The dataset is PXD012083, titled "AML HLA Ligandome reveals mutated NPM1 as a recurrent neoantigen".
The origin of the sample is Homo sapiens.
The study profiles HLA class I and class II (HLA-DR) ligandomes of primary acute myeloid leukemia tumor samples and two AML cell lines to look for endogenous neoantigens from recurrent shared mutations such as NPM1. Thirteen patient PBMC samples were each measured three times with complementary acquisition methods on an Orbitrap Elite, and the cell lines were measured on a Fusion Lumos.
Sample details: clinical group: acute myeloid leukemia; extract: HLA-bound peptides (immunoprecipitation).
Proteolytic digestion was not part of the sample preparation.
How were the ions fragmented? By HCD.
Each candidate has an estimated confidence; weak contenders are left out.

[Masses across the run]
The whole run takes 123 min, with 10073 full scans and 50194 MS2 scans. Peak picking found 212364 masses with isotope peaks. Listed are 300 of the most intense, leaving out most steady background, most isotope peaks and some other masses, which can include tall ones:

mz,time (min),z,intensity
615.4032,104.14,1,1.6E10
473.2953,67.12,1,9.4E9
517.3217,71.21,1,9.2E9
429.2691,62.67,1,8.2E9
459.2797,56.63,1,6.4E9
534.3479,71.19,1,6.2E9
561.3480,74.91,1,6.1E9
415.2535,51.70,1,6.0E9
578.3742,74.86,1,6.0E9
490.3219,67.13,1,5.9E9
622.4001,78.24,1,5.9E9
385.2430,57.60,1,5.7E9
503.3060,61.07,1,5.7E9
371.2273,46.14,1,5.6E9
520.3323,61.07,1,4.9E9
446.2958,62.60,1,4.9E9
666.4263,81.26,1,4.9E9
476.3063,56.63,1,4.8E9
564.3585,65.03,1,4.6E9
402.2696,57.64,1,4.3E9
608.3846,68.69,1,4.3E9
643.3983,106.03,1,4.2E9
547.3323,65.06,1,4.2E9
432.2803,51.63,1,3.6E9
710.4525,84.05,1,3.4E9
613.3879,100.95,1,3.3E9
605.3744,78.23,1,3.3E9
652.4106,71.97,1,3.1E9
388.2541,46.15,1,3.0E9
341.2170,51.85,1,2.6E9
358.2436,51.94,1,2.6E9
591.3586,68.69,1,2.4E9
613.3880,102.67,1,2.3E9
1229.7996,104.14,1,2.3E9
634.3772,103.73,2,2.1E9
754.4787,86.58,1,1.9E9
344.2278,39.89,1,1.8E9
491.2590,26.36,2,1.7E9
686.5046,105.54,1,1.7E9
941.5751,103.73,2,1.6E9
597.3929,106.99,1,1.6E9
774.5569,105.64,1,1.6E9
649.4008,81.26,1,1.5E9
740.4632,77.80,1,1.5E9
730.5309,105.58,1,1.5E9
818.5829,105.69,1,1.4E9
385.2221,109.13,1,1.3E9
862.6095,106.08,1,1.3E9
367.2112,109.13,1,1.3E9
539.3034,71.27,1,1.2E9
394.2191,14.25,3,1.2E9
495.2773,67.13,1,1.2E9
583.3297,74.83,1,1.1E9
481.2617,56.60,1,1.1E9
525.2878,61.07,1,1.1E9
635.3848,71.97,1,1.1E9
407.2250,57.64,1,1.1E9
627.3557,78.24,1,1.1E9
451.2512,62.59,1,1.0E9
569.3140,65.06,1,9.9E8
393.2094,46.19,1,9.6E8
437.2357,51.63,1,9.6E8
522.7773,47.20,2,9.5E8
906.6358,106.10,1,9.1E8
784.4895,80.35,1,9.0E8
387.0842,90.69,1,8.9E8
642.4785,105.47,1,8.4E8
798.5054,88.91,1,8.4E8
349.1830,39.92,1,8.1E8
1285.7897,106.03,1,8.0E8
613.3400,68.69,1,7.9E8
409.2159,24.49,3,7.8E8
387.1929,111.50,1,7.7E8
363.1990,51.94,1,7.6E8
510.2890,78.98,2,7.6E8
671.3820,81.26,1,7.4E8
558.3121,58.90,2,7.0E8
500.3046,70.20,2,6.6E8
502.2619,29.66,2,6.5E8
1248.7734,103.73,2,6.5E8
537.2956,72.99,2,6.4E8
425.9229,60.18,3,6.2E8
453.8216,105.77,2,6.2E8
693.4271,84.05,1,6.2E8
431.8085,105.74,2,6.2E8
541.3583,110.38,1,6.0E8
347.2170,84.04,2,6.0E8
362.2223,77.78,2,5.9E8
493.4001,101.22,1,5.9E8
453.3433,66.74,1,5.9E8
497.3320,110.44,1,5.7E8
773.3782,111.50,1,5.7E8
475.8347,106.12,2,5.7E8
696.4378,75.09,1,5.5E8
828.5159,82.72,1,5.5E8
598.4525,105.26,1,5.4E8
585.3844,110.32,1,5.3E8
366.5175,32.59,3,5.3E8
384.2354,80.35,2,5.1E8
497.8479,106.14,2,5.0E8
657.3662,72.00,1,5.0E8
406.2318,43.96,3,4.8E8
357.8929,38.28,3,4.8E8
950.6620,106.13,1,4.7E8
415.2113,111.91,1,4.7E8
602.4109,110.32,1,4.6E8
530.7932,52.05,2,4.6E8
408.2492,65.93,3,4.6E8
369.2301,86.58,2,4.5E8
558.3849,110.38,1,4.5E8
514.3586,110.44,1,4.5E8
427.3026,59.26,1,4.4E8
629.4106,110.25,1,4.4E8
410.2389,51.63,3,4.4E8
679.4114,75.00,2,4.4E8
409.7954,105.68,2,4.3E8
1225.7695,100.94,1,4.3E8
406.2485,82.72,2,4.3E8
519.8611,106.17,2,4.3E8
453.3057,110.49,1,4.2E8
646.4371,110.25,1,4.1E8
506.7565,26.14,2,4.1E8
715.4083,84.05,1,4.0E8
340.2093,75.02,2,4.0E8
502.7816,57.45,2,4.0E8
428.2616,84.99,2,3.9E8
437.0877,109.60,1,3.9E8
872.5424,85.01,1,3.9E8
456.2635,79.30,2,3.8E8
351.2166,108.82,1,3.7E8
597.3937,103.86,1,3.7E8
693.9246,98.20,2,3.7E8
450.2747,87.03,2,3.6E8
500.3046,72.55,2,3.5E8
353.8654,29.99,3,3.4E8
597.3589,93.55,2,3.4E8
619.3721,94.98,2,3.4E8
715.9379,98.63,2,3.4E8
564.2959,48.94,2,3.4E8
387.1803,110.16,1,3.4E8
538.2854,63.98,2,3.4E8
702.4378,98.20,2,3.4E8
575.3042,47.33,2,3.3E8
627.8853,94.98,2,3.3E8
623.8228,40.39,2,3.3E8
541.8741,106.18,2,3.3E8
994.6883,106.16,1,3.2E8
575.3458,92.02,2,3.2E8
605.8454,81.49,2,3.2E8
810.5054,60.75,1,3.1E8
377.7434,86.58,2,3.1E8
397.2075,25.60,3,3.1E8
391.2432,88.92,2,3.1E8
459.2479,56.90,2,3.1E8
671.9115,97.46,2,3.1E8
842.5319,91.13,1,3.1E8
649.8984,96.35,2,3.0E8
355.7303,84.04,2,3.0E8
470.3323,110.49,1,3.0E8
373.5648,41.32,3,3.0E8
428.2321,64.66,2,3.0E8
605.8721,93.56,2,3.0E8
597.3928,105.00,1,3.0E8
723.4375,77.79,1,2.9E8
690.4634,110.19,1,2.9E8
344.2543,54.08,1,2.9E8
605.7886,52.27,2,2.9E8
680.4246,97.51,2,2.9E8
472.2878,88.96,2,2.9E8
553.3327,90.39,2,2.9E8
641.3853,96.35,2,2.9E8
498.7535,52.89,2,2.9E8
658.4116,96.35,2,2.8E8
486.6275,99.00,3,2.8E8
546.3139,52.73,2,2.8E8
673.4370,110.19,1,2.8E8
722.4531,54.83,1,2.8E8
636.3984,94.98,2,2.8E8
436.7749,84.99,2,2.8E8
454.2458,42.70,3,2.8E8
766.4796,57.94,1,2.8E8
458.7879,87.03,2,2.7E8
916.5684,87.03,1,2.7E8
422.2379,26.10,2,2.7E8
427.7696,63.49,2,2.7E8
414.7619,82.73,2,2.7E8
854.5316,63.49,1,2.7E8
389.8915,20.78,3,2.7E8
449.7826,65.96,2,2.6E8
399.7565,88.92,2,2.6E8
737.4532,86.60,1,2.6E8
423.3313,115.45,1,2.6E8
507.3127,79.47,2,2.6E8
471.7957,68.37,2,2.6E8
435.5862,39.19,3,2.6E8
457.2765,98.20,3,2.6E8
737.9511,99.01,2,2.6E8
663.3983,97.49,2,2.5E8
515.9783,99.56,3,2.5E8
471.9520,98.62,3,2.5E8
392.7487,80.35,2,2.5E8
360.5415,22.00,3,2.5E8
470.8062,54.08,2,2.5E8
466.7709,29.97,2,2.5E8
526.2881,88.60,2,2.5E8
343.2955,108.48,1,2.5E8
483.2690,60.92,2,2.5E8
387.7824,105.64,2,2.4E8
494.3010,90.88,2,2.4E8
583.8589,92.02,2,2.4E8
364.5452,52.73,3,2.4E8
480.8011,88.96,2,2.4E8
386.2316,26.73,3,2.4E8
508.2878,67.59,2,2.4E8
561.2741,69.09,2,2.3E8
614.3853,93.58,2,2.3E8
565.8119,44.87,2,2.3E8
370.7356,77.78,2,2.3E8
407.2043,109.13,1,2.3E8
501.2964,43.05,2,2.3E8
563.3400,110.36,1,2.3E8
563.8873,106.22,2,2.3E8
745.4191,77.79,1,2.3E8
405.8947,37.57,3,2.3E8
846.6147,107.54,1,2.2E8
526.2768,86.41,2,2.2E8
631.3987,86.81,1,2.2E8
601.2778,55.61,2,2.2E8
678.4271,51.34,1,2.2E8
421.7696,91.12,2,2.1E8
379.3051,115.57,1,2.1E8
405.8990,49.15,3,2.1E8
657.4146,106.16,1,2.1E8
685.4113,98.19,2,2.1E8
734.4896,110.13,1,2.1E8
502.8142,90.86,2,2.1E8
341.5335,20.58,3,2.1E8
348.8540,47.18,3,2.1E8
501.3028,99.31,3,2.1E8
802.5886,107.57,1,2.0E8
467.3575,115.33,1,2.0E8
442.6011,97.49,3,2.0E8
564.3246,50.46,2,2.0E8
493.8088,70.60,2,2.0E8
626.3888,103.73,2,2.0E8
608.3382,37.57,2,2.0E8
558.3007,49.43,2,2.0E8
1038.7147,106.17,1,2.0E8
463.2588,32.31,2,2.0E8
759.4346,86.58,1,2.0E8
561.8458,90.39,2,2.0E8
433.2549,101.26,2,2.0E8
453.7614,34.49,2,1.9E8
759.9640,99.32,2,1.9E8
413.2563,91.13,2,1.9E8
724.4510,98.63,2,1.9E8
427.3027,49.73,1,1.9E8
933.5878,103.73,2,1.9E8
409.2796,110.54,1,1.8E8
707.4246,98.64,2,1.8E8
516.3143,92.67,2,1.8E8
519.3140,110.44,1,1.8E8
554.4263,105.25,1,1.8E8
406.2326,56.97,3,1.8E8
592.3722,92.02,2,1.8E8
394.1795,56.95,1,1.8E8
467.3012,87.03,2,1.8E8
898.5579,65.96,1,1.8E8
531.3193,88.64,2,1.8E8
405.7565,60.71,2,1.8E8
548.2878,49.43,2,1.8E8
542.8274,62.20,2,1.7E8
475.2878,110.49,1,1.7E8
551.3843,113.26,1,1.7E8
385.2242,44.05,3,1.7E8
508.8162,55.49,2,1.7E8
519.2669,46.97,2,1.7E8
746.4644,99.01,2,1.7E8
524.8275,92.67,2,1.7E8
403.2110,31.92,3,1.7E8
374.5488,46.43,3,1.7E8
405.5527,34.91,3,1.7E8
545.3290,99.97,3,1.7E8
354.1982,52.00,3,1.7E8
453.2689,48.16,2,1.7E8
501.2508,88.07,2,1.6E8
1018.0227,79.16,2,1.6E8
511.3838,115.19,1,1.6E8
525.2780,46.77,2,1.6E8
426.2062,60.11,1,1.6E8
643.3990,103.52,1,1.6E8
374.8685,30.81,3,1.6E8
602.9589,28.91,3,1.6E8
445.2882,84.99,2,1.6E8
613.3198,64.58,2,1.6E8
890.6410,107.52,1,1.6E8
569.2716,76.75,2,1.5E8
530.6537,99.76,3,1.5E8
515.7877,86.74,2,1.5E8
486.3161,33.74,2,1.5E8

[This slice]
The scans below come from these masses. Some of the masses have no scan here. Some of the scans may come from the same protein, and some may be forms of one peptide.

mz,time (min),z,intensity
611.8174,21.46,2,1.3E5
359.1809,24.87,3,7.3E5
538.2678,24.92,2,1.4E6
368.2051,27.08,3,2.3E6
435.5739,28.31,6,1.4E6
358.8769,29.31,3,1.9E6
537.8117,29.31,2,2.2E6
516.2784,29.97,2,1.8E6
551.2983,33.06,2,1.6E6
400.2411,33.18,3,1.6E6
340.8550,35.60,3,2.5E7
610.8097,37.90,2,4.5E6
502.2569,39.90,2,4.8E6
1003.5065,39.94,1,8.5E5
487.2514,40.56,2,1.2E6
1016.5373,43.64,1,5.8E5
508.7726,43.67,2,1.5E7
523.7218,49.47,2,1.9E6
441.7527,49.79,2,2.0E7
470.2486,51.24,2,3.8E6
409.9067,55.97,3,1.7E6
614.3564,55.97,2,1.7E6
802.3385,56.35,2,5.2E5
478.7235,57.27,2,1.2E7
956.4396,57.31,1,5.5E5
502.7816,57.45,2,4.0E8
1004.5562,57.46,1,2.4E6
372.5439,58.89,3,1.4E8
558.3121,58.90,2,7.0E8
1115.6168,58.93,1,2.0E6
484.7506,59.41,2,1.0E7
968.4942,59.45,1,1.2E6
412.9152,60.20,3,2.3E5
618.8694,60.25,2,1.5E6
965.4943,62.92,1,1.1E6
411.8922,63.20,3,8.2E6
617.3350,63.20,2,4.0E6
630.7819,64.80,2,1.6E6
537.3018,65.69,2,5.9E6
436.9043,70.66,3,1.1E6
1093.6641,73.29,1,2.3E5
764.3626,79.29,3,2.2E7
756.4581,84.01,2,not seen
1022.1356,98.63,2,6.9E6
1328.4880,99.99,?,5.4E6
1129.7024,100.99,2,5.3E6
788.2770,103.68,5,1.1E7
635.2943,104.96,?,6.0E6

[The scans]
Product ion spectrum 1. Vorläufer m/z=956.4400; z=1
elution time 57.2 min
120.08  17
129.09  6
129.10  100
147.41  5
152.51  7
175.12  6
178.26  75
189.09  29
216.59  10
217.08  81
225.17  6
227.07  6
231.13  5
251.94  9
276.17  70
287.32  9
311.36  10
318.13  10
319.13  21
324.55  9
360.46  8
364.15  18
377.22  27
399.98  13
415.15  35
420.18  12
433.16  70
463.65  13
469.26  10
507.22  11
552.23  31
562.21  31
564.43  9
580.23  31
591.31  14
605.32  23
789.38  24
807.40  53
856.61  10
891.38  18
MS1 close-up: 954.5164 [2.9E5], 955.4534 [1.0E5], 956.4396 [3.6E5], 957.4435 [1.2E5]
Best hit: SETDFKVM
Estimated probability: 98%
Runners-up: none found
Marked peaks: 120.08 [imm F]; 189.09 [a2]; 217.08 [b2]; 276.17 [int FK]; 318.13 [b3]; 364.15 [int TDF]; 377.22 [y3]; 415.15 [b4-H2O]; 433.16 [b4]; 552.23 [a5]; 562.21 [b5-H2O]; 580.23 [b5]; 789.38 [b7-H2O]; 807.40 [b7]

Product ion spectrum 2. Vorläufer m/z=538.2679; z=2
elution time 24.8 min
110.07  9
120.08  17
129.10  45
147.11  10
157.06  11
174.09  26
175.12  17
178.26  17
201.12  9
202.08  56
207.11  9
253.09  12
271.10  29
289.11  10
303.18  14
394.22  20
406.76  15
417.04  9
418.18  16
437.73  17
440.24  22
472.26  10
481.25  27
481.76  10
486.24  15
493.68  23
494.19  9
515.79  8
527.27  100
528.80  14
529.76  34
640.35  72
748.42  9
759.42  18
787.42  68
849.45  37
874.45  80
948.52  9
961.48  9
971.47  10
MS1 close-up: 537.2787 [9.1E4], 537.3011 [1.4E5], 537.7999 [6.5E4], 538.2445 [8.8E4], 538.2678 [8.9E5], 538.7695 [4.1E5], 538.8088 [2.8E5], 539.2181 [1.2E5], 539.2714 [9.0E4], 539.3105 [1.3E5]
Best hit: NSSFISHQR
Estimated probability: 99%
Runners-up: none found
Marked peaks: 110.07 [imm H]; 120.08 [imm F]; 174.09 [a2]; 175.12 [y1]; 201.12 [int IS]; 202.08 [b2]; 271.10 [b3-H2O]; 289.11 [b3]; 303.18 [y2]; 394.22 [y6++]; 418.18 [b4-H2O]; 437.73 [y7++]; 440.24 [y3]; 481.25 [y8++]; 527.27 [y4]; 529.76 [p-NH3++]; 640.35 [y5]; 787.42 [y6]; 874.45 [y7]; 961.48 [y8]

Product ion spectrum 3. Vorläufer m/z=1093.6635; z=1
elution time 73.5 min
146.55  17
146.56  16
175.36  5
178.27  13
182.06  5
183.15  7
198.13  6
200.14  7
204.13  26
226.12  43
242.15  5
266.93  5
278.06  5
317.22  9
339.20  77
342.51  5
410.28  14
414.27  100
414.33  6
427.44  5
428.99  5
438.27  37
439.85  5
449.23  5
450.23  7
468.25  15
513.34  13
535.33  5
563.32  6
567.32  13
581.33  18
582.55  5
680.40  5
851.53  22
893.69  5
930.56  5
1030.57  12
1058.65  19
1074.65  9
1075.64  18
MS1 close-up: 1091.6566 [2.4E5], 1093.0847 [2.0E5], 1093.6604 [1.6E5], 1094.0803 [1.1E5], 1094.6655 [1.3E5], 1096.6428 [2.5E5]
Best hit: EIPQLVPIGK
Estimated probability: 99%
Runners-up: none found
Marked peaks: 204.13 [y2]; 317.22 [y3]; 339.20 [int IPQ]; 414.27 [y4]; 438.27 [int PQLV]; 468.25 [b4]; 513.34 [y5]; 535.33 [int PQLVP]; 563.32 [b5-H2O]; 581.33 [b5]; 680.40 [b6]; 851.53 [y8]; 1075.64 [p-H2O]

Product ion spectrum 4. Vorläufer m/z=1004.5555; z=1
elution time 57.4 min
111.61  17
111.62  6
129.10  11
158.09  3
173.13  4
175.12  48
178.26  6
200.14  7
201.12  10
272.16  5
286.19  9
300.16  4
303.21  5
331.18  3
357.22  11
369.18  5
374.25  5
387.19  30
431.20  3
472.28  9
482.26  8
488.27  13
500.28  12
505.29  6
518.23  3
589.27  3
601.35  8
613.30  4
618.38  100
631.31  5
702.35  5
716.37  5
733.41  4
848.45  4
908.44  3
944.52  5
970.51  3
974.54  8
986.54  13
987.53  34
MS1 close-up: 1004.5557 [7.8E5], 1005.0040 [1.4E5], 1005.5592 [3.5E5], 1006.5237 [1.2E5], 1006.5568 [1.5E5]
Best hit: SLADIMAKR
Estimated probability: 99%
Runners-up: none found
Marked peaks: 173.13 [a2]; 175.12 [y1]; 200.14 [int AK]; 201.12 [b2]; 272.16 [b3]; 300.16 [int LAD]; 303.21 [y2]; 331.18 [int MAK]; 369.18 [b4-H2O]; 374.25 [y3]; 387.19 [b4]; 431.20 [int ADIM]; 472.28 [a5]; 482.26 [b5-H2O]; 488.27 [y4-NH3]; 500.28 [b5]; 505.29 [y4]; 601.35 [y5-NH3]; 613.30 [b6-H2O]; 618.38 [y5]; 631.31 [b6]; 702.35 [b7]; 716.37 [y6-NH3]; 733.41 [y6]; 986.54 [p-H2O]; 987.53 [p-NH3]

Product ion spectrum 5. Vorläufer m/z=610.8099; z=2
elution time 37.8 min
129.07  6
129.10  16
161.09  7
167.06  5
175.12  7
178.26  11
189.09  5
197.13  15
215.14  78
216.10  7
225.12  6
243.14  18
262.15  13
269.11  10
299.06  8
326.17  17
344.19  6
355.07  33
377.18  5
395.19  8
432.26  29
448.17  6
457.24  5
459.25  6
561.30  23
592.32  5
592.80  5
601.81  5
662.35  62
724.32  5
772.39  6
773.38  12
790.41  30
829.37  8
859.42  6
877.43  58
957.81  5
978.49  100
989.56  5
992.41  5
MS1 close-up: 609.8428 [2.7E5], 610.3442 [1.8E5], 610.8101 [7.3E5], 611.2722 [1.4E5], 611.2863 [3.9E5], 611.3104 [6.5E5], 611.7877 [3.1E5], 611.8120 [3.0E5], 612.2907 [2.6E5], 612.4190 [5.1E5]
Best hit: EITSQTEGLSR
Estimated probability: 99%
Runners-up: none found
Marked peaks: 161.09 [int TS-CO]; 175.12 [y1]; 189.09 [int TS]; 215.14 [a2]; 216.10 [int SQ]; 225.12 [b2-H2O]; 243.14 [b2]; 262.15 [y2]; 326.17 [b3-H2O]; 344.19 [b3]; 432.26 [y4]; 561.30 [y5]; 601.81 [p-H2O++]; 662.35 [y6]; 772.39 [y7-H2O]; 773.38 [y7-NH3]; 790.41 [y7]; 829.37 [b8-NH3]; 859.42 [y8-H2O]; 877.43 [y8]; 978.49 [y9]

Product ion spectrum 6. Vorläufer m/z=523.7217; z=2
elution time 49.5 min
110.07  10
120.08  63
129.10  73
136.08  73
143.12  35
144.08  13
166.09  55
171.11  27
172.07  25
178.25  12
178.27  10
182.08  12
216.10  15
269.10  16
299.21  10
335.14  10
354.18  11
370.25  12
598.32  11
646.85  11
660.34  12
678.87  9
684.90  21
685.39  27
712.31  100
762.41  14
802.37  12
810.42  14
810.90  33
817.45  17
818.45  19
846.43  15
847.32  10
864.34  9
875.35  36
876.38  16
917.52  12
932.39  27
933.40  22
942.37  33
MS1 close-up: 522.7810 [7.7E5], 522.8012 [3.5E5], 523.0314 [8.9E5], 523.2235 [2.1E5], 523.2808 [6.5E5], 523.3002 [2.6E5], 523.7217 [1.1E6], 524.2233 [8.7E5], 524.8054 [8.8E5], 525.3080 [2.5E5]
Best hit: NGYGRTECF
Estimated probability: 99%
Runners-up: none found
Marked peaks: 120.08 [imm F]; 136.08 [imm Y]; 144.08 [a2]; 166.09 [y1]; 172.07 [b2]; 269.10 [y2]; 335.14 [b3]; 712.31 [y6]; 864.34 [b8-NH3]; 875.35 [y7]; 932.39 [y8]

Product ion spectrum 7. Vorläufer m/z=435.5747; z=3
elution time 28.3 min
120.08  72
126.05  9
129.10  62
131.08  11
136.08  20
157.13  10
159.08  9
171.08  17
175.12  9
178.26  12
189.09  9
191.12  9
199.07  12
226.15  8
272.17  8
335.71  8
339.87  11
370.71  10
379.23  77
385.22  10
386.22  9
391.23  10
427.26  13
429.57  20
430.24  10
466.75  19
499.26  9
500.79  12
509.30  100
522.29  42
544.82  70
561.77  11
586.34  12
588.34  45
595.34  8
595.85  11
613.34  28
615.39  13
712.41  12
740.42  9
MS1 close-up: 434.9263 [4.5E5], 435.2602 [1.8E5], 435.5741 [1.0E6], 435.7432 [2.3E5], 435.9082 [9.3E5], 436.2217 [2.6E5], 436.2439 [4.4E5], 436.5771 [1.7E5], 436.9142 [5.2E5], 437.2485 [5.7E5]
Best hit: ESAFLSKRNPR
Estimated probability: 99%
Runners-up: none found
Marked peaks: 120.08 [imm F]; 131.08 [int SA-CO]; 159.08 [int SA]; 175.12 [y1]; 189.09 [a2]; 199.07 [b2-H2O]; 272.17 [y2]; 335.71 [y5++]; 339.87 [y8+++]; 370.71 [y6-NH3++]; 379.23 [y6++]; 386.22 [y3]; 427.26 [y7-NH3++]; 429.57 [p-H2O+++]; 500.79 [y8-NH3++]; 509.30 [y8++]; 544.82 [y9++]; 588.34 [y10++]; 740.42 [y6-NH3]

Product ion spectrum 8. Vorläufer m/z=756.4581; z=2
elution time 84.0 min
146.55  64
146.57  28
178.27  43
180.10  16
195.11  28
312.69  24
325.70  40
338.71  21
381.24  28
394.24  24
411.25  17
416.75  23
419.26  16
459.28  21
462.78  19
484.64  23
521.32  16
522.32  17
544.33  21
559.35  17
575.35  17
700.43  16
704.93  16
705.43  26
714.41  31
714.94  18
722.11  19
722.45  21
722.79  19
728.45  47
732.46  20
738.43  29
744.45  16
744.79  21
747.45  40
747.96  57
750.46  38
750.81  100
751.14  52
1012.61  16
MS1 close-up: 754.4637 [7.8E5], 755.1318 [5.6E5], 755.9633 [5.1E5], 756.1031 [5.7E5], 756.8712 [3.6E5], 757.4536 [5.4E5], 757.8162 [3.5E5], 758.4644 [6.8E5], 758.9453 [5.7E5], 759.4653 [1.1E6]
Best hit: not identified

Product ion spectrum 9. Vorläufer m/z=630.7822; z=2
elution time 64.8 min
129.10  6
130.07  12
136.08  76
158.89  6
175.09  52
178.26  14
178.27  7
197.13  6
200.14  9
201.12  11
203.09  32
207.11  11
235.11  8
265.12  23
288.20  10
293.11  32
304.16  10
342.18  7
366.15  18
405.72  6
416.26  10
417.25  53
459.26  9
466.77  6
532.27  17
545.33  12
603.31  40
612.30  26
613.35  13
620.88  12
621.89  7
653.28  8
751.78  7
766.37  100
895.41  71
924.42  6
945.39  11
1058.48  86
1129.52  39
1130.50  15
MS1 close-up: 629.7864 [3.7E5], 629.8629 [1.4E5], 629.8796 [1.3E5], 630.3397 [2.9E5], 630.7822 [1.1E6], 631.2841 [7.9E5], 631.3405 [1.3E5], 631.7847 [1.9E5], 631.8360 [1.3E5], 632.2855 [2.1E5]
Best hit: MAYEYADERL
Estimated probability: 99%
Runners-up: none found
Marked peaks: 136.08 [imm Y]; 175.09 [a2]; 203.09 [b2]; 207.11 [int AY-CO]; 235.11 [int AY]; 265.12 [int YE-CO]; 288.20 [y2]; 293.11 [int YE]; 366.15 [b3]; 417.25 [y3]; 532.27 [y4]; 603.31 [y5]; 766.37 [y6]; 895.41 [y7]; 1058.48 [y8]; 1129.52 [y9]

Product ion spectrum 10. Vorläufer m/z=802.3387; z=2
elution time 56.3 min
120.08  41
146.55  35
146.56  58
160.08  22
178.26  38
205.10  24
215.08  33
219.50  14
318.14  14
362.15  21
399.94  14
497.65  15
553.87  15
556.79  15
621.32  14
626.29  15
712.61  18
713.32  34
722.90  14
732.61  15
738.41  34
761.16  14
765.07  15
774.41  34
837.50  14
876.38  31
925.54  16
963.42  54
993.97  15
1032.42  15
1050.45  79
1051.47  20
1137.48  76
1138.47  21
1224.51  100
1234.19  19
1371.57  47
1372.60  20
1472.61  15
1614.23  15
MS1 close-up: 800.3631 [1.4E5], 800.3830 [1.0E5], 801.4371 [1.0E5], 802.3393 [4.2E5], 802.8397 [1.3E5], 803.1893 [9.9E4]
Best hit: MTFSSSSYSSSGYGR
Estimated probability: 99%
Runners-up: none found
Marked peaks: 120.08 [imm F]; 205.10 [a2]; 215.08 [b2-H2O]; 362.15 [b3-H2O]; 626.29 [y6]; 713.32 [y7]; 876.38 [y8]; 963.42 [y9]; 1050.45 [y10]; 1137.48 [y11]; 1224.51 [y12]; 1371.57 [y13]

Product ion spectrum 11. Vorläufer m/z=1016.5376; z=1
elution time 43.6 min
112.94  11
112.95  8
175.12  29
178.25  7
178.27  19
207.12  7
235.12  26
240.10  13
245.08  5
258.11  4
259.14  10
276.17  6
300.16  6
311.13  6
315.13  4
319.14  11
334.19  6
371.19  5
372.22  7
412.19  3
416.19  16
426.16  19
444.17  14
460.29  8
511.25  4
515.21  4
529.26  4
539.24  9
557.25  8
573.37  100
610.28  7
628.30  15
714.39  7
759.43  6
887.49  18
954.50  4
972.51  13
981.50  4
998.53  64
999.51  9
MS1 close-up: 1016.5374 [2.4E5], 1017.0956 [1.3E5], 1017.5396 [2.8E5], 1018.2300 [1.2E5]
Best hit: EQADIALTR
Estimated probability: 99%
Runners-up: none found
Marked peaks: 175.12 [y1]; 258.11 [b2]; 276.17 [y2]; 300.16 [int ADI]; 315.13 [int QAD]; 371.19 [int ADIA]; 426.16 [b4-H2O]; 444.17 [b4]; 460.29 [y4]; 529.26 [a5]; 539.24 [b5-H2O]; 557.25 [b5]; 573.37 [y5]; 610.28 [b6-H2O]; 628.30 [b6]; 759.43 [y7]; 887.49 [y8]; 998.53 [p-H2O]; 999.51 [p-NH3]

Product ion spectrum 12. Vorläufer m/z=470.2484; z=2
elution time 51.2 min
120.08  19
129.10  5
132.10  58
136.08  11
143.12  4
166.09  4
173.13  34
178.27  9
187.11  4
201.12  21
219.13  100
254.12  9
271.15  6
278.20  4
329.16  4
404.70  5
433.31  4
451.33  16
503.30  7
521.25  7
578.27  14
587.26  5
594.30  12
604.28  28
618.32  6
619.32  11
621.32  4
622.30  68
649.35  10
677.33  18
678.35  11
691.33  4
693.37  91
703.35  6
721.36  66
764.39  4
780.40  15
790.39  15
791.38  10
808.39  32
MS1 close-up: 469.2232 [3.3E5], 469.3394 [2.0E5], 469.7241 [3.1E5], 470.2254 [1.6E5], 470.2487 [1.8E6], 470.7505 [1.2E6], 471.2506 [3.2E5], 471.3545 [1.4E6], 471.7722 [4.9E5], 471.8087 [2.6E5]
Best hit: NRYSTVSL
Estimated probability: 99%
Runners-up: none found
Marked peaks: 132.10 [y1]; 136.08 [imm Y]; 187.11 [int VS]; 201.12 [y2-H2O]; 219.13 [y2]; 254.12 [b2-NH3]; 271.15 [b2]; 404.70 [b7++]; 521.25 [b4]; 594.30 [a5]; 604.28 [b5-H2O]; 622.30 [b5]; 693.37 [a6]; 703.35 [b6-H2O]; 721.36 [b6]; 780.40 [a7]; 790.39 [b7-H2O]; 808.39 [b7]

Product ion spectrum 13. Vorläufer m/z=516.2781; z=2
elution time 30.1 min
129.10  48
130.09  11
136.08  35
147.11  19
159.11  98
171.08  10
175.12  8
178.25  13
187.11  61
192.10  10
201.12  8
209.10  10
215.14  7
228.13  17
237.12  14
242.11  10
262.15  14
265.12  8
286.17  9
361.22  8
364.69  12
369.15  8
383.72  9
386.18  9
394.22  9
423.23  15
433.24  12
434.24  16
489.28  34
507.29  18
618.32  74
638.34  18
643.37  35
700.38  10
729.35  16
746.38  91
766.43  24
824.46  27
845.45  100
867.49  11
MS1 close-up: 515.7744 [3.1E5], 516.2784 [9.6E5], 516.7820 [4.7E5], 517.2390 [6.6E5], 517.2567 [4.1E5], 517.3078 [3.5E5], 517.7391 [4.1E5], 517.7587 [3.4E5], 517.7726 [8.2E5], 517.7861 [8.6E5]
Best hit: SVVQEQVSR
Estimated probability: 99%
Runners-up: none found
Marked peaks: 159.11 [a2]; 175.12 [y1]; 187.11 [b2]; 228.13 [int VQ]; 262.15 [y2]; 286.17 [b3]; 361.22 [y3]; 364.69 [y6-H2O++]; 423.23 [y7++]; 489.28 [y4]; 618.32 [y5]; 729.35 [y6-NH3]; 746.38 [y6]; 845.45 [y7]

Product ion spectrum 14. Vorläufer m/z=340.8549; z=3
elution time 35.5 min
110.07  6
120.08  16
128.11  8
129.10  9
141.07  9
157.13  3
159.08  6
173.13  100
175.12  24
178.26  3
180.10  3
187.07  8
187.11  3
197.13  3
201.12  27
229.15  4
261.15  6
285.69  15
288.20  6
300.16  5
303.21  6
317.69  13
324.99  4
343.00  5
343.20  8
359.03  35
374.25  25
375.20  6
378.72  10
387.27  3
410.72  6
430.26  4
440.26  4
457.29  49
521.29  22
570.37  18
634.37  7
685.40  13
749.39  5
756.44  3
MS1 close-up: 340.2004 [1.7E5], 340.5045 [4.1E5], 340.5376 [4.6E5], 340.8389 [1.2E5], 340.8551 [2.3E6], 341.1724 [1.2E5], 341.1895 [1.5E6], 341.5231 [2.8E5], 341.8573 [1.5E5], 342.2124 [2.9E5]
Compared with scan 4, this peptide measures about 15.99 Da heavier. The peaks in common include that scan's b2, y1, y2 and y3. Shifted by that mass: that scan's y4 to 521.29, y5 to 634.37, y6 to 749.39.
Best hit: SLADIM[Oxidation]AKR
Estimated probability: 99%
Runners-up: none found
Marked peaks: 159.08 [int AD-CO]; 173.13 [a2]; 175.12 [y1]; 187.07 [int AD]; 201.12 [b2]; 229.15 [y4-CH4SO++]; 261.15 [y4++]; 285.69 [y5-CH4SO++]; 300.16 [int LAD]; 303.21 [y2]; 317.69 [y5++]; 343.20 [y6-CH4SO++]; 374.25 [y3]; 375.20 [y6++]; 378.72 [y7-CH4SO++]; 410.72 [y7++]; 457.29 [y4-CH4SO]; 521.29 [y4]; 570.37 [y5-CH4SO]; 634.37 [y5]; 685.40 [y6-CH4SO]; 749.39 [y6]; 756.44 [y7-CH4SO]

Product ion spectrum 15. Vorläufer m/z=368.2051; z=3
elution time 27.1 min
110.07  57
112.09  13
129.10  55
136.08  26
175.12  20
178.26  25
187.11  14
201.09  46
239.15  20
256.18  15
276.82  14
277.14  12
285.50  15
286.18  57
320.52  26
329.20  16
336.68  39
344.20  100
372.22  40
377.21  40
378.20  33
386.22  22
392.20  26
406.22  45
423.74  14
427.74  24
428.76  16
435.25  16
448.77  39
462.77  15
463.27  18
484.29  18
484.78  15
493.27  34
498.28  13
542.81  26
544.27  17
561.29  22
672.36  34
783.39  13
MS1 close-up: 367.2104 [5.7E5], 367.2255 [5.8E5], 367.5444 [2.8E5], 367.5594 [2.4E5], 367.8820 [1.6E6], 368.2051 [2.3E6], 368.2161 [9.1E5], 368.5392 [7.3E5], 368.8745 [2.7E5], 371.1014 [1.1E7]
Best hit: HRYSKVLEA
Estimated probability: 90%
Runners-up: none found
Marked peaks: 110.07 [imm H]; 112.09 [imm R-NH3]; 136.08 [imm Y]; 201.09 [y2-H2O]; 277.14 [b2-NH3]; 336.68 [b5++]; 377.21 [b6-H2O++]; 386.22 [b6++]; 498.28 [b8-H2O++]; 544.27 [b4]; 672.36 [b5]

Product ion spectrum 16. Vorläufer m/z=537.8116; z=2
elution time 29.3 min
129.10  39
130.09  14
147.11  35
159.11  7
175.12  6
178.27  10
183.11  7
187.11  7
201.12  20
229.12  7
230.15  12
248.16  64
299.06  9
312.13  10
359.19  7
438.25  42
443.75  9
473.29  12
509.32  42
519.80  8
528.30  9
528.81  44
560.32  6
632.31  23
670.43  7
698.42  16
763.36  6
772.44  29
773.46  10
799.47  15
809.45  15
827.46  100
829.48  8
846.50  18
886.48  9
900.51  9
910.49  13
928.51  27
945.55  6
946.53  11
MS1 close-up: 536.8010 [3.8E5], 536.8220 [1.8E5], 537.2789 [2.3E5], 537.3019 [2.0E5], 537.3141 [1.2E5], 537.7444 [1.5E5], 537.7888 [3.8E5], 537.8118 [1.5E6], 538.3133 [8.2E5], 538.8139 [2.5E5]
Best hit: EVLRTVETK
Estimated probability: 99%
Runners-up: none found
Marked peaks: 129.10 [y1-H2O]; 130.09 [y1-NH3]; 147.11 [y1]; 201.12 [a2]; 229.12 [b2]; 230.15 [y2-H2O]; 248.16 [y2]; 359.19 [y3-H2O]; 473.29 [y8++]; 528.81 [p-H2O++]; 670.43 [a6]; 698.42 [b6]; 799.47 [a7]; 809.45 [b7-H2O]; 827.46 [b7]; 829.48 [y7-NH3]; 846.50 [y7]; 910.49 [b8-H2O]; 928.51 [b8]

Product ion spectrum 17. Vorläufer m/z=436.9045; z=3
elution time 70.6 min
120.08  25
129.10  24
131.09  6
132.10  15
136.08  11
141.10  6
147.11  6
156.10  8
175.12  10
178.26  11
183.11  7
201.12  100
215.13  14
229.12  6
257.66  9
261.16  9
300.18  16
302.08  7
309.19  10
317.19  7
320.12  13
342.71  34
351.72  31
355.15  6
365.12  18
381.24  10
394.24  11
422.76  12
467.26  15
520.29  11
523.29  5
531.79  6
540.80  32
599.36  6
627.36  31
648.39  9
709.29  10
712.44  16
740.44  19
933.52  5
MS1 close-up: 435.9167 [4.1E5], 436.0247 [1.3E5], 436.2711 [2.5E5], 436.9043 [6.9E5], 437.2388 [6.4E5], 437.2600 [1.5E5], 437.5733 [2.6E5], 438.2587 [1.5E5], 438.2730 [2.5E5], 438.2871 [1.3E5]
Best hit: DIFGDLKKMNK
Estimated probability: 99%
Runners-up: none found
Marked peaks: 120.08 [imm F]; 129.10 [y1-H2O]; 147.11 [y1]; 201.12 [a2]; 229.12 [b2]; 261.16 [y2]; 320.12 [int FGD]; 381.24 [y6++]; 467.26 [y8++]; 520.29 [y4]; 531.79 [y9-H2O++]; 540.80 [y9++]; 648.39 [y5]; 933.52 [y8]

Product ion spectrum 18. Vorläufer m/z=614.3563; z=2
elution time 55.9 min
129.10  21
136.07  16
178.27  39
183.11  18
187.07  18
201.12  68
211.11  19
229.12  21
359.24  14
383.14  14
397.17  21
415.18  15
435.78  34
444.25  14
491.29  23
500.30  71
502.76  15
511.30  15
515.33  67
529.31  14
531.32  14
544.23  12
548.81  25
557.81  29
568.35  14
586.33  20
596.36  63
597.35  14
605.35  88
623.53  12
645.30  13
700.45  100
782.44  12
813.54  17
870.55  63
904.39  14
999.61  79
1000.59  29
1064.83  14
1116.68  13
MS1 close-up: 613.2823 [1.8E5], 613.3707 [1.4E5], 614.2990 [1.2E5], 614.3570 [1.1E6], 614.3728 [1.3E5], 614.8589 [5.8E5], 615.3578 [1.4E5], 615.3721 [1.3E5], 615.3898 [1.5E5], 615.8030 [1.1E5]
Best hit: EVEGLGKGVARL
Estimated probability: 99%
Runners-up: none found
Marked peaks: 187.07 [int EG]; 201.12 [a2]; 211.11 [b2-H2O]; 229.12 [b2]; 359.24 [y3]; 397.17 [b4-H2O]; 415.18 [b4]; 435.78 [y9++]; 491.29 [y10-H2O++]; 500.30 [y10++]; 515.33 [y5]; 548.81 [b11++]; 605.35 [p-H2O++]; 700.45 [y7]; 813.54 [y8]; 870.55 [y9]; 999.61 [y10]

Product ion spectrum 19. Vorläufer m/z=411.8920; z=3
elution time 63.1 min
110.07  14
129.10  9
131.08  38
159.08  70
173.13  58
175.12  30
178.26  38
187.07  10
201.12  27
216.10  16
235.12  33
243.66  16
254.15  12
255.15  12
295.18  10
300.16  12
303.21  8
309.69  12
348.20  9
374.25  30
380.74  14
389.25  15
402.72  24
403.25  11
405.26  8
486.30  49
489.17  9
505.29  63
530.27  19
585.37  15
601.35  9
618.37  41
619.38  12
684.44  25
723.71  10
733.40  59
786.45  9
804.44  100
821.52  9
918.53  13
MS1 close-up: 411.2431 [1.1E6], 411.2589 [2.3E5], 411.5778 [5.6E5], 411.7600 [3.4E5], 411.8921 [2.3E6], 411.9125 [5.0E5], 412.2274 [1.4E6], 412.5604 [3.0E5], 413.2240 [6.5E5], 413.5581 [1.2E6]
Relative to scan 4, the neutral mass is about 229.11 Da heavier. The peaks in common include scan 4's y1, y2, y3, y4, y5 and y6.
Best hit: TGASLADIMAKR
Estimated probability: 99%
Runners-up: none found
Marked peaks: 131.08 [a2]; 159.08 [b2]; 173.13 [int SL-CO]; 175.12 [y1]; 187.07 [int AD]; 201.12 [int SL]; 216.10 [int GAS]; 300.16 [int LAD]; 303.21 [y2]; 309.69 [y5++]; 374.25 [y3]; 402.72 [y7++]; 505.29 [y4]; 530.27 [b11++]; 601.35 [y5-NH3]; 618.37 [y5]; 733.40 [y6]; 804.44 [y7]

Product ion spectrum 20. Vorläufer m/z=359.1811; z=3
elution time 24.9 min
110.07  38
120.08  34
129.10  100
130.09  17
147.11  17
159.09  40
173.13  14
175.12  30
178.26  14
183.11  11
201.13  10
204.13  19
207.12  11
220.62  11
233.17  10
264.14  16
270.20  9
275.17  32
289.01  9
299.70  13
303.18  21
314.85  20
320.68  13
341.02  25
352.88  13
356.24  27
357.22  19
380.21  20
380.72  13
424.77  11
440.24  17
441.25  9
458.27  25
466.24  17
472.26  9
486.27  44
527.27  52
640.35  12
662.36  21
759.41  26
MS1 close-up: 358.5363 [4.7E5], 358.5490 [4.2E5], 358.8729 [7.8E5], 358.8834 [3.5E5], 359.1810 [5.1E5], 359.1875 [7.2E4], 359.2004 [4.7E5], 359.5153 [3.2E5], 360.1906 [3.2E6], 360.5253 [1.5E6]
The same neutral mass as scan 2, at another charge and at about the same time. Shared peaks include that scan's y1, y2, y3, y4 and y5.
Best hit: NSSFISHQR
Estimated probability: 99%
Runners-up: none found
Marked peaks: 110.07 [imm H]; 120.08 [imm F]; 175.12 [y1]; 220.62 [y3++]; 264.14 [y4++]; 303.18 [y2]; 320.68 [y5++]; 440.24 [y3]; 466.24 [int ISHQ]; 527.27 [y4]; 640.35 [y5]

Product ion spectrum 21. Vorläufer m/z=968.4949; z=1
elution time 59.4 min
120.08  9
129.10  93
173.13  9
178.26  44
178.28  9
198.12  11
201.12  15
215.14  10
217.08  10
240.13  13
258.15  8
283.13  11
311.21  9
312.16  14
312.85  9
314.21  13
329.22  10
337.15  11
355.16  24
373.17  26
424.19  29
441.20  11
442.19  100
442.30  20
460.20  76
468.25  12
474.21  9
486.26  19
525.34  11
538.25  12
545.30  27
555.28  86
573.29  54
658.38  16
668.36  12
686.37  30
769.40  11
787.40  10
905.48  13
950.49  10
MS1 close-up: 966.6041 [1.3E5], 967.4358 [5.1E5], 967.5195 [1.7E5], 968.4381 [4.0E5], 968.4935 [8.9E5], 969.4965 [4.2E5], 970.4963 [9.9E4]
Best hit: DEKSIITY
Estimated probability: 98%
Runners-up: none found
Marked peaks: 173.13 [int SI-CO]; 201.12 [int SI]; 215.14 [int IT]; 217.08 [a2]; 240.13 [int EK-H2O]; 258.15 [int EK]; 283.13 [y2]; 311.21 [int KSI-H2O]; 314.21 [int SII]; 329.22 [int KSI]; 373.17 [b3]; 442.19 [b4-H2O]; 442.30 [int KSII]; 460.20 [b4]; 545.30 [a5]; 555.28 [b5-H2O]; 573.29 [b5]; 658.38 [a6]; 668.36 [b6-H2O]; 686.37 [b6]; 769.40 [b7-H2O]; 787.40 [b7]; 950.49 [p-H2O]

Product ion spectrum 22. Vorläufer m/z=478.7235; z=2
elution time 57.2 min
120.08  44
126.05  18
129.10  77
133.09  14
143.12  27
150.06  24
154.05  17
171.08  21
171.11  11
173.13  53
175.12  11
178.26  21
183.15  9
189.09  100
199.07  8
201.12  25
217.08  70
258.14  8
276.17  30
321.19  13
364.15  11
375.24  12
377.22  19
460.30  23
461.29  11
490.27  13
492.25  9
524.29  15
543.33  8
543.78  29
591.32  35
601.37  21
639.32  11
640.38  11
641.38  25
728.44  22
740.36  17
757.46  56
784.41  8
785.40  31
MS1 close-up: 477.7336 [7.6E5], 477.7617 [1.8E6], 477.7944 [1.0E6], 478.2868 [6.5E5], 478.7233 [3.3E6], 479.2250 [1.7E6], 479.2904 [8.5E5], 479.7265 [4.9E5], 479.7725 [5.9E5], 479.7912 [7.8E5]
Best hit: SETDFKVM
Estimated probability: 99%
Runners-up: none found
Marked peaks: 120.08 [imm F]; 150.06 [y1]; 189.09 [a2]; 199.07 [b2-H2O]; 217.08 [b2]; 364.15 [int TDF]; 375.24 [int FKV]; 377.22 [y3]; 490.27 [int DFKV]; 524.29 [y4]; 639.32 [y5]; 740.36 [y6]

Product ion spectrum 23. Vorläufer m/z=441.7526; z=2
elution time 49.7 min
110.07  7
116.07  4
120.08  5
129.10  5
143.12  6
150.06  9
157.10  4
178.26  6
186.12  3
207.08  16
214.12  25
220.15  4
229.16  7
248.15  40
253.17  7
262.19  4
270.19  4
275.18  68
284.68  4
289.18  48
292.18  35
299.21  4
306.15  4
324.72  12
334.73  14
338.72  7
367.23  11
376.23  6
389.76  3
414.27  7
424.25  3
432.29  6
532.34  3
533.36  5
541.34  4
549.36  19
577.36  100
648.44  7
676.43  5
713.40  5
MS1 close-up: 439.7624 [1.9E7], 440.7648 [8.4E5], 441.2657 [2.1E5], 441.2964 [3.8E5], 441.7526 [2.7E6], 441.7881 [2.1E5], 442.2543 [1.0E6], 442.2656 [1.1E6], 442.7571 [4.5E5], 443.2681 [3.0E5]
Best hit: IRIGHVGM
Estimated probability: 99%
Runners-up: none found
Marked peaks: 110.07 [imm H]; 129.10 [int VG-CO]; 150.06 [y1]; 157.10 [int VG]; 207.08 [y2]; 253.17 [b2-NH3]; 270.19 [b2]; 289.18 [b5++]; 306.15 [y3]; 338.72 [b6++]; 367.23 [b7++]; 549.36 [a5]; 577.36 [b5]; 676.43 [b6]

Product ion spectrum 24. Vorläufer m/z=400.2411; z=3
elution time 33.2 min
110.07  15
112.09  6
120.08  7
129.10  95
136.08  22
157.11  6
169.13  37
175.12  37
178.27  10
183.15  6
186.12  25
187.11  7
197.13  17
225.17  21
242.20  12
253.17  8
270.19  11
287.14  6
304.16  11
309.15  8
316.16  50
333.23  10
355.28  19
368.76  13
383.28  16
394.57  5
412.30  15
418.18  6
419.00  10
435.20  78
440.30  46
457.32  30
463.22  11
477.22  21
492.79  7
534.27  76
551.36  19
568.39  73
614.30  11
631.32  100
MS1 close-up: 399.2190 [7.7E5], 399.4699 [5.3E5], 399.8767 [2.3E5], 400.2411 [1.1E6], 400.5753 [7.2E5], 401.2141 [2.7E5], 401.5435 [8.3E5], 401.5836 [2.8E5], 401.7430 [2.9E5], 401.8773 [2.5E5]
Best hit: RILGKPVMER
Estimated probability: 99%
Runners-up: none found
Marked peaks: 112.09 [imm R-NH3]; 157.11 [y1-H2O]; 169.13 [int PV-CO]; 175.12 [y1]; 186.12 [int GK]; 197.13 [int PV]; 242.20 [a2]; 253.17 [b2-NH3]; 270.19 [b2]; 287.14 [y2-NH3]; 304.16 [y2]; 316.16 [y5++]; 333.23 [b6++]; 355.28 [a3]; 383.28 [b3]; 394.57 [p-NH3+++]; 412.30 [a4]; 418.18 [y3-NH3]; 435.20 [y3]; 440.30 [b4]; 534.27 [y4]; 551.36 [b5-NH3]; 568.39 [b5]; 614.30 [y5-NH3]; 631.32 [y5]

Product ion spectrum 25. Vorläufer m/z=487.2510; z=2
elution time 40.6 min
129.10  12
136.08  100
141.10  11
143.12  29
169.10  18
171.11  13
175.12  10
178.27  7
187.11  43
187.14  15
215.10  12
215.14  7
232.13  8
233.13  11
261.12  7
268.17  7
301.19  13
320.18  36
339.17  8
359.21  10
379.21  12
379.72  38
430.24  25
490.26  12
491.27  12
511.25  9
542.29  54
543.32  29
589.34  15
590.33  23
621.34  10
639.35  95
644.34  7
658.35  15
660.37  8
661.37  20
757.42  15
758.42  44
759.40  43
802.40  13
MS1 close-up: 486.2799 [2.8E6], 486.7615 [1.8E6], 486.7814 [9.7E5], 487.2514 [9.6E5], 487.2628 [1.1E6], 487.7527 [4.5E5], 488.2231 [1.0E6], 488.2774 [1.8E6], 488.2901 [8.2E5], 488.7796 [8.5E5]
Best hit: DVTDIAPSR
Estimated probability: 99%
Runners-up: none found
Marked peaks: 175.12 [y1]; 187.11 [a2]; 215.10 [b2]; 359.21 [y3]; 430.24 [y4]; 658.35 [y6]; 759.40 [y7]

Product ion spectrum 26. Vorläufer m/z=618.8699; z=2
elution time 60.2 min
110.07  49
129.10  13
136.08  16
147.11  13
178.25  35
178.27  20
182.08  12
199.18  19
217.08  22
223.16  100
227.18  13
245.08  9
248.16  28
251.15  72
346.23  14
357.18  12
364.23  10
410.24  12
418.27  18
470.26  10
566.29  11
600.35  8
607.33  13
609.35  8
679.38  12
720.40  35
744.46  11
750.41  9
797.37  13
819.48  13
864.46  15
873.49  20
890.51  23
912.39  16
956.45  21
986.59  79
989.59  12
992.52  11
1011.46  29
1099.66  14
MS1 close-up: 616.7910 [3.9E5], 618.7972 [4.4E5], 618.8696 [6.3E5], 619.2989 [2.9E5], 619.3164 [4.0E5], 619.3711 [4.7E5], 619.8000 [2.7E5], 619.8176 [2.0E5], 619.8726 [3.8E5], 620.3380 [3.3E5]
Best hit: HIIENIVAVTK
Estimated probability: 99%
Runners-up: none found
Marked peaks: 110.07 [imm H]; 129.10 [y1-H2O]; 147.11 [y1]; 199.18 [int II-CO]; 223.16 [a2]; 227.18 [int II]; 248.16 [y2]; 251.15 [b2]; 346.23 [b3-H2O]; 357.18 [int IEN]; 364.23 [b3]; 410.24 [b7++]; 418.27 [y4]; 607.33 [b5]; 720.40 [b6]; 744.46 [y7]; 819.48 [b7]; 873.49 [y8]; 890.51 [b8]; 986.59 [y9]; 989.59 [b9]; 1099.66 [y10]

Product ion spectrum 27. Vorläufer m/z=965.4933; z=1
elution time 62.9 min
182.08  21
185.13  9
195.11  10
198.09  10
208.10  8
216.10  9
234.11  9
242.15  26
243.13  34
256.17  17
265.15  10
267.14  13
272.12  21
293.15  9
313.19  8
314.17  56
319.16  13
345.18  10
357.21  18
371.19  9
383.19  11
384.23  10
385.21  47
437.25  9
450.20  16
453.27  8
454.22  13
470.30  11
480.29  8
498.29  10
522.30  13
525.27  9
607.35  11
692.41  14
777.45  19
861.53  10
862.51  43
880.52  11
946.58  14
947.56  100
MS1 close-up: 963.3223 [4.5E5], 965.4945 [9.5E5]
Best hit: LEAALQSAY
Estimated probability: 95%
Runners-up: none found
Marked peaks: 182.08 [y1]; 243.13 [b2]; 256.17 [int AAL]; 272.12 [int EAA]; 313.19 [int ALQ]; 314.17 [b3]; 357.21 [a4]; 385.21 [b4]; 450.20 [y4-H2O]; 470.30 [a5]; 480.29 [b5-H2O]; 498.29 [b5]

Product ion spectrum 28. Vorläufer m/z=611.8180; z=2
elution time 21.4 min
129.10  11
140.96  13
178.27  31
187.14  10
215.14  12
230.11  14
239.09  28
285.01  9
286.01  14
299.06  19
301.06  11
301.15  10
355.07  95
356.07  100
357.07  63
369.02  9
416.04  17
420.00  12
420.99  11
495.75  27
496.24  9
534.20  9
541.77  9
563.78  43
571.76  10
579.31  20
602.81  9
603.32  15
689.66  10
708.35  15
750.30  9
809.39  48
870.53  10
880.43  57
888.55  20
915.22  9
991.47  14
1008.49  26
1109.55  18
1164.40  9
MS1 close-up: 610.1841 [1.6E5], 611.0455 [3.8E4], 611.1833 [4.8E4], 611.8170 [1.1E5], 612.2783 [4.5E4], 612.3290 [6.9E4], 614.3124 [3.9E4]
Best hit: ITQATETTTTR
Estimated probability: 99%
Runners-up: none found
Marked peaks: 187.14 [a2]; 215.14 [b2]; 301.15 [int TQA]; 495.75 [y9-H2O++]; 496.24 [y9-NH3++]; 579.31 [y5]; 602.81 [p-H2O++]; 708.35 [y6]; 809.39 [y7]; 880.43 [y8]; 991.47 [y9-NH3]; 1008.49 [y9]; 1109.55 [y10]

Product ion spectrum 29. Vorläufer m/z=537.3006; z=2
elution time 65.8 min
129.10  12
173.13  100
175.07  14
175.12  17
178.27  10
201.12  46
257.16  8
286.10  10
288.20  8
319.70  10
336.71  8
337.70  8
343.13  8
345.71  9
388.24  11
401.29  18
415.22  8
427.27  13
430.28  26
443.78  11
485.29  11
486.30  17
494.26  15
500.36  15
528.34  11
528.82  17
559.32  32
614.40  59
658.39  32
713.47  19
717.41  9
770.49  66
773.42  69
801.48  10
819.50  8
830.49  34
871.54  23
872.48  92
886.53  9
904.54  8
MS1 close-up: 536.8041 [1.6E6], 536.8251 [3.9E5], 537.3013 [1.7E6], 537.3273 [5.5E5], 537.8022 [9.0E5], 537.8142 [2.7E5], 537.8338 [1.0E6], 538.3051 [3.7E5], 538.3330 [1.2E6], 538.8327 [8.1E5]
Best hit: DSTGVNVLLR
Estimated probability: 99%
Runners-up: none found
Marked peaks: 175.07 [a2]; 175.12 [y1]; 286.10 [b3-H2O]; 288.20 [y2]; 343.13 [b4-H2O]; 401.29 [y3]; 427.27 [y8-H2O++]; 500.36 [y4]; 614.40 [y5]; 713.47 [y6]; 770.49 [y7]; 871.54 [y8]

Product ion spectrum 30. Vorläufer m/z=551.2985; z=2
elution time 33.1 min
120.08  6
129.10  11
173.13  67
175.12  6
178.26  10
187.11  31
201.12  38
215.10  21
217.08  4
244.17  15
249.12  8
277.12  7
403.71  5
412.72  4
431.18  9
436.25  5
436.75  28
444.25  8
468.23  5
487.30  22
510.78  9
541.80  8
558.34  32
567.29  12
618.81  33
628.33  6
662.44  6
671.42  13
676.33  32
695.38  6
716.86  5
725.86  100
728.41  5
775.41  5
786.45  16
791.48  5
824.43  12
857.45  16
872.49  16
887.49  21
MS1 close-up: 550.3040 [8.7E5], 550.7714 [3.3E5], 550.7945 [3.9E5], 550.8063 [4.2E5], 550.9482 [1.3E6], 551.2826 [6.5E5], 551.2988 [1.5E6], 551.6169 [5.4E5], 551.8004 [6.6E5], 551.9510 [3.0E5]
Compared with scan 25, this peptide measures about 128.10 Da heavier. Recurring here: that scan's b2. Shifted by that mass: that scan's y3 to 487.30 (y4 here), y4 to 558.34 (y5 here), y6 to 786.45 (y7 here), y7 to 887.49 (y8 here).
Best hit: DVTDIAPSRK
Estimated probability: 99%
Runners-up: none found
Marked peaks: 129.10 [y1-H2O]; 187.11 [a2]; 215.10 [b2]; 431.18 [b4]; 444.25 [y8++]; 487.30 [y4]; 558.34 [y5]; 671.42 [y6]; 786.45 [y7]; 887.49 [y8]

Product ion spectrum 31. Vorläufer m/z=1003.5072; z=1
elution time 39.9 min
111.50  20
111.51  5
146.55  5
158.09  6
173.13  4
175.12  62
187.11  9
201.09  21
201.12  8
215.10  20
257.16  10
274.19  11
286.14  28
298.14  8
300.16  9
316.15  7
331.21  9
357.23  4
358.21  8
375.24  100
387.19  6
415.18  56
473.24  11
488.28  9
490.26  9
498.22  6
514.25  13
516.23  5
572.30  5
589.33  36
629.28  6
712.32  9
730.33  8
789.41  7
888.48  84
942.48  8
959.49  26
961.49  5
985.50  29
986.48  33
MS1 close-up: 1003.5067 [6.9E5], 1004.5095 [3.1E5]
Best hit: DVAEVDTVR
Estimated probability: 99%
Runners-up: none found
Marked peaks: 173.13 [int TV-CO]; 175.12 [y1]; 187.11 [a2]; 201.09 [int AE]; 201.12 [int TV]; 215.10 [b2]; 274.19 [y2]; 286.14 [b3]; 298.14 [int VDT-H2O]; 300.16 [int VAE]; 316.15 [int VDT]; 357.23 [y3-H2O]; 375.24 [y3]; 387.19 [a4]; 415.18 [b4]; 473.24 [y4-NH3]; 490.26 [y4]; 514.25 [b5]; 572.30 [y5-NH3]; 589.33 [y5]; 629.28 [b6]; 712.32 [b7-H2O]; 730.33 [b7]; 789.41 [y7]; 888.48 [y8]; 985.50 [p-H2O]; 986.48 [p-NH3]

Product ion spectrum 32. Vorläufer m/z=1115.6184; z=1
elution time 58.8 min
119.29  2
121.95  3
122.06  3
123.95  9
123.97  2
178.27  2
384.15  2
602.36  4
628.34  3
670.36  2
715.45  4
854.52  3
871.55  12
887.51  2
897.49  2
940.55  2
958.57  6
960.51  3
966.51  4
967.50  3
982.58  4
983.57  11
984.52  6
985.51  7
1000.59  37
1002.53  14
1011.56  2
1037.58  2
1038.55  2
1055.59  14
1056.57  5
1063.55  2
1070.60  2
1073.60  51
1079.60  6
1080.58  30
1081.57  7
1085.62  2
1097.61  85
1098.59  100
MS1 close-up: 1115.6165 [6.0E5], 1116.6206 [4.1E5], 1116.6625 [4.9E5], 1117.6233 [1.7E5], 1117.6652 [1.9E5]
Best hit: DERLRINSL
Estimated probability: 99%
Runners-up: none found
Marked peaks: 602.36 [y5]; 670.36 [b5]; 715.45 [y6]; 854.52 [y7-NH3]; 871.55 [y7]; 897.49 [b7]; 966.51 [b8-H2O]; 967.50 [b8-NH3]; 982.58 [y8-H2O]; 983.57 [y8-NH3]; 984.52 [b8]; 1000.59 [y8]; 1097.61 [p-H2O]; 1098.59 [p-NH3]

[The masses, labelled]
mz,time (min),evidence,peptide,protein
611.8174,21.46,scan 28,ITQATETTTTR,CLINT1
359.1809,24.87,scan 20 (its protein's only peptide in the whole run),NSSFISHQR,ZNF485 (rests on one peptide)
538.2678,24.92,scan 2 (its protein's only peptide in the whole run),NSSFISHQR,ZNF485 (rests on one peptide)
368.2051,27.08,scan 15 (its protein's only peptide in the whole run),HRYSKVLEA,MBTPS1 (rests on one peptide)
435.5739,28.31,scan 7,ESAFLSKRNPR,RPL24
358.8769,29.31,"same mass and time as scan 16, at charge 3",EVLRTVETK,TTC7A
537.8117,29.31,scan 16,EVLRTVETK,TTC7A
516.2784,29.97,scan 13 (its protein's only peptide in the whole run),SVVQEQVSR,CUL9 (rests on one peptide)
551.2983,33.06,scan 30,DVTDIAPSRK,XRCC4
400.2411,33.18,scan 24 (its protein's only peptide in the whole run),RILGKPVMER,GAMT (rests on one peptide)
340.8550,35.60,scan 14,SLADIM[Oxidation]AKR,RPL24
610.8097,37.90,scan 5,EITSQTEGLSR,FES
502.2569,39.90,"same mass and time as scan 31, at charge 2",DVAEVDTVR,PLEC
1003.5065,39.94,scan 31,DVAEVDTVR,PLEC
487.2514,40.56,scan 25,DVTDIAPSR,XRCC4
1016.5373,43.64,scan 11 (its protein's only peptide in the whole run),EQADIALTR,LAMP5 (rests on one peptide)
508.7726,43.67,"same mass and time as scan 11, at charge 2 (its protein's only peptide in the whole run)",EQADIALTR,LAMP5 (rests on one peptide)
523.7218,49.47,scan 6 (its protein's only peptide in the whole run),NGYGRTECF,CHD9 (rests on one peptide)
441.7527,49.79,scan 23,IRIGHVGM,RSL1D1
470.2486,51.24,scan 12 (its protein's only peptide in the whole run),NRYSTVSL,HYCC2 (rests on one peptide)
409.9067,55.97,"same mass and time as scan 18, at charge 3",EVEGLGKGVARL,PLEC
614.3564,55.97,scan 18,EVEGLGKGVARL,PLEC
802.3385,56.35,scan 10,MTFSSSSYSSSGYGR,PLEC
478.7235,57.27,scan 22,SETDFKVM,WTAP
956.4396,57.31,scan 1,SETDFKVM,WTAP
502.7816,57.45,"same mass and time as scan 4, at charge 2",SLADIMAKR,RPL24
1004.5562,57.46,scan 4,SLADIMAKR,RPL24
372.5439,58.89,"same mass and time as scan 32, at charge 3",DERLRINSL,MRPS14
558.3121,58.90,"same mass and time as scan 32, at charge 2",DERLRINSL,MRPS14
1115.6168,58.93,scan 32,DERLRINSL,MRPS14
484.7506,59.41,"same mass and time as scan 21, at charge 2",DEKSIITY,PLEC (or a close relative)
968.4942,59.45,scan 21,DEKSIITY,PLEC (or a close relative)
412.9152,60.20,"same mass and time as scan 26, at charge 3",HIIENIVAVTK,RSL1D1
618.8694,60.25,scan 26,HIIENIVAVTK,RSL1D1
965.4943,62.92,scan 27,LEAALQSAY,TTC7A
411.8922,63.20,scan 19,TGASLADIMAKR,RPL24
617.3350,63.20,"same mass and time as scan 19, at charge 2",TGASLADIMAKR,RPL24
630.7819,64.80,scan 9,MAYEYADERL,MRPS14
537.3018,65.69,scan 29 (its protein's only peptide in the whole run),DSTGVNVLLR,FAM72C (or a close relative) (rests on one peptide)
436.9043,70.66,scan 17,DIFGDLKKMNK,SEC11C
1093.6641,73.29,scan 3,EIPQLVPIGK,RSL1D1
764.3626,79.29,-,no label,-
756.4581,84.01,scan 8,no label,-
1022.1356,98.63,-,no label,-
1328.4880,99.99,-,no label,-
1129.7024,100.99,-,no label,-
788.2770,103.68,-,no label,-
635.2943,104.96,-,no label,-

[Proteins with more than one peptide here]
- Scans 3, 23 and 26: 3 peptides of Ribosomal L1 domain-containing protein 1 (RSL1D1, O76021). These scans cover residues 214-221, 225-235 and 364-373 of its 490 residues.
- Scans 4, 7, 14 and 19: 3 peptides of Large ribosomal subunit protein eL24 (RPL24, P83731). These scans cover residues 37-47 and 83-94 of its 157 residues.
- Scans 9 and 32: 2 peptides of Small ribosomal subunit protein uS14m (MRPS14, O60783). These scans cover residues 43-57 of its 128 residues.
- Scans 10, 18, 21 and 31: 4 peptides of Plectin (PLEC, Q15149). These scans cover residues 384-391, 1169-1180, 3146-3154 and 4652-4666 of its 4684 residues. 1 of the peptides could also come from a close relative.
- Scans 16 and 27: 2 peptides of Tetratricopeptide repeat protein 7A (TTC7A, Q9ULT0). These scans cover residues 240-248 and 266-274 of its 858 residues.
- Scans 25 and 30: 2 peptides of DNA repair protein XRCC4 (XRCC4, Q13426). These scans cover residues 262-271 of its 336 residues.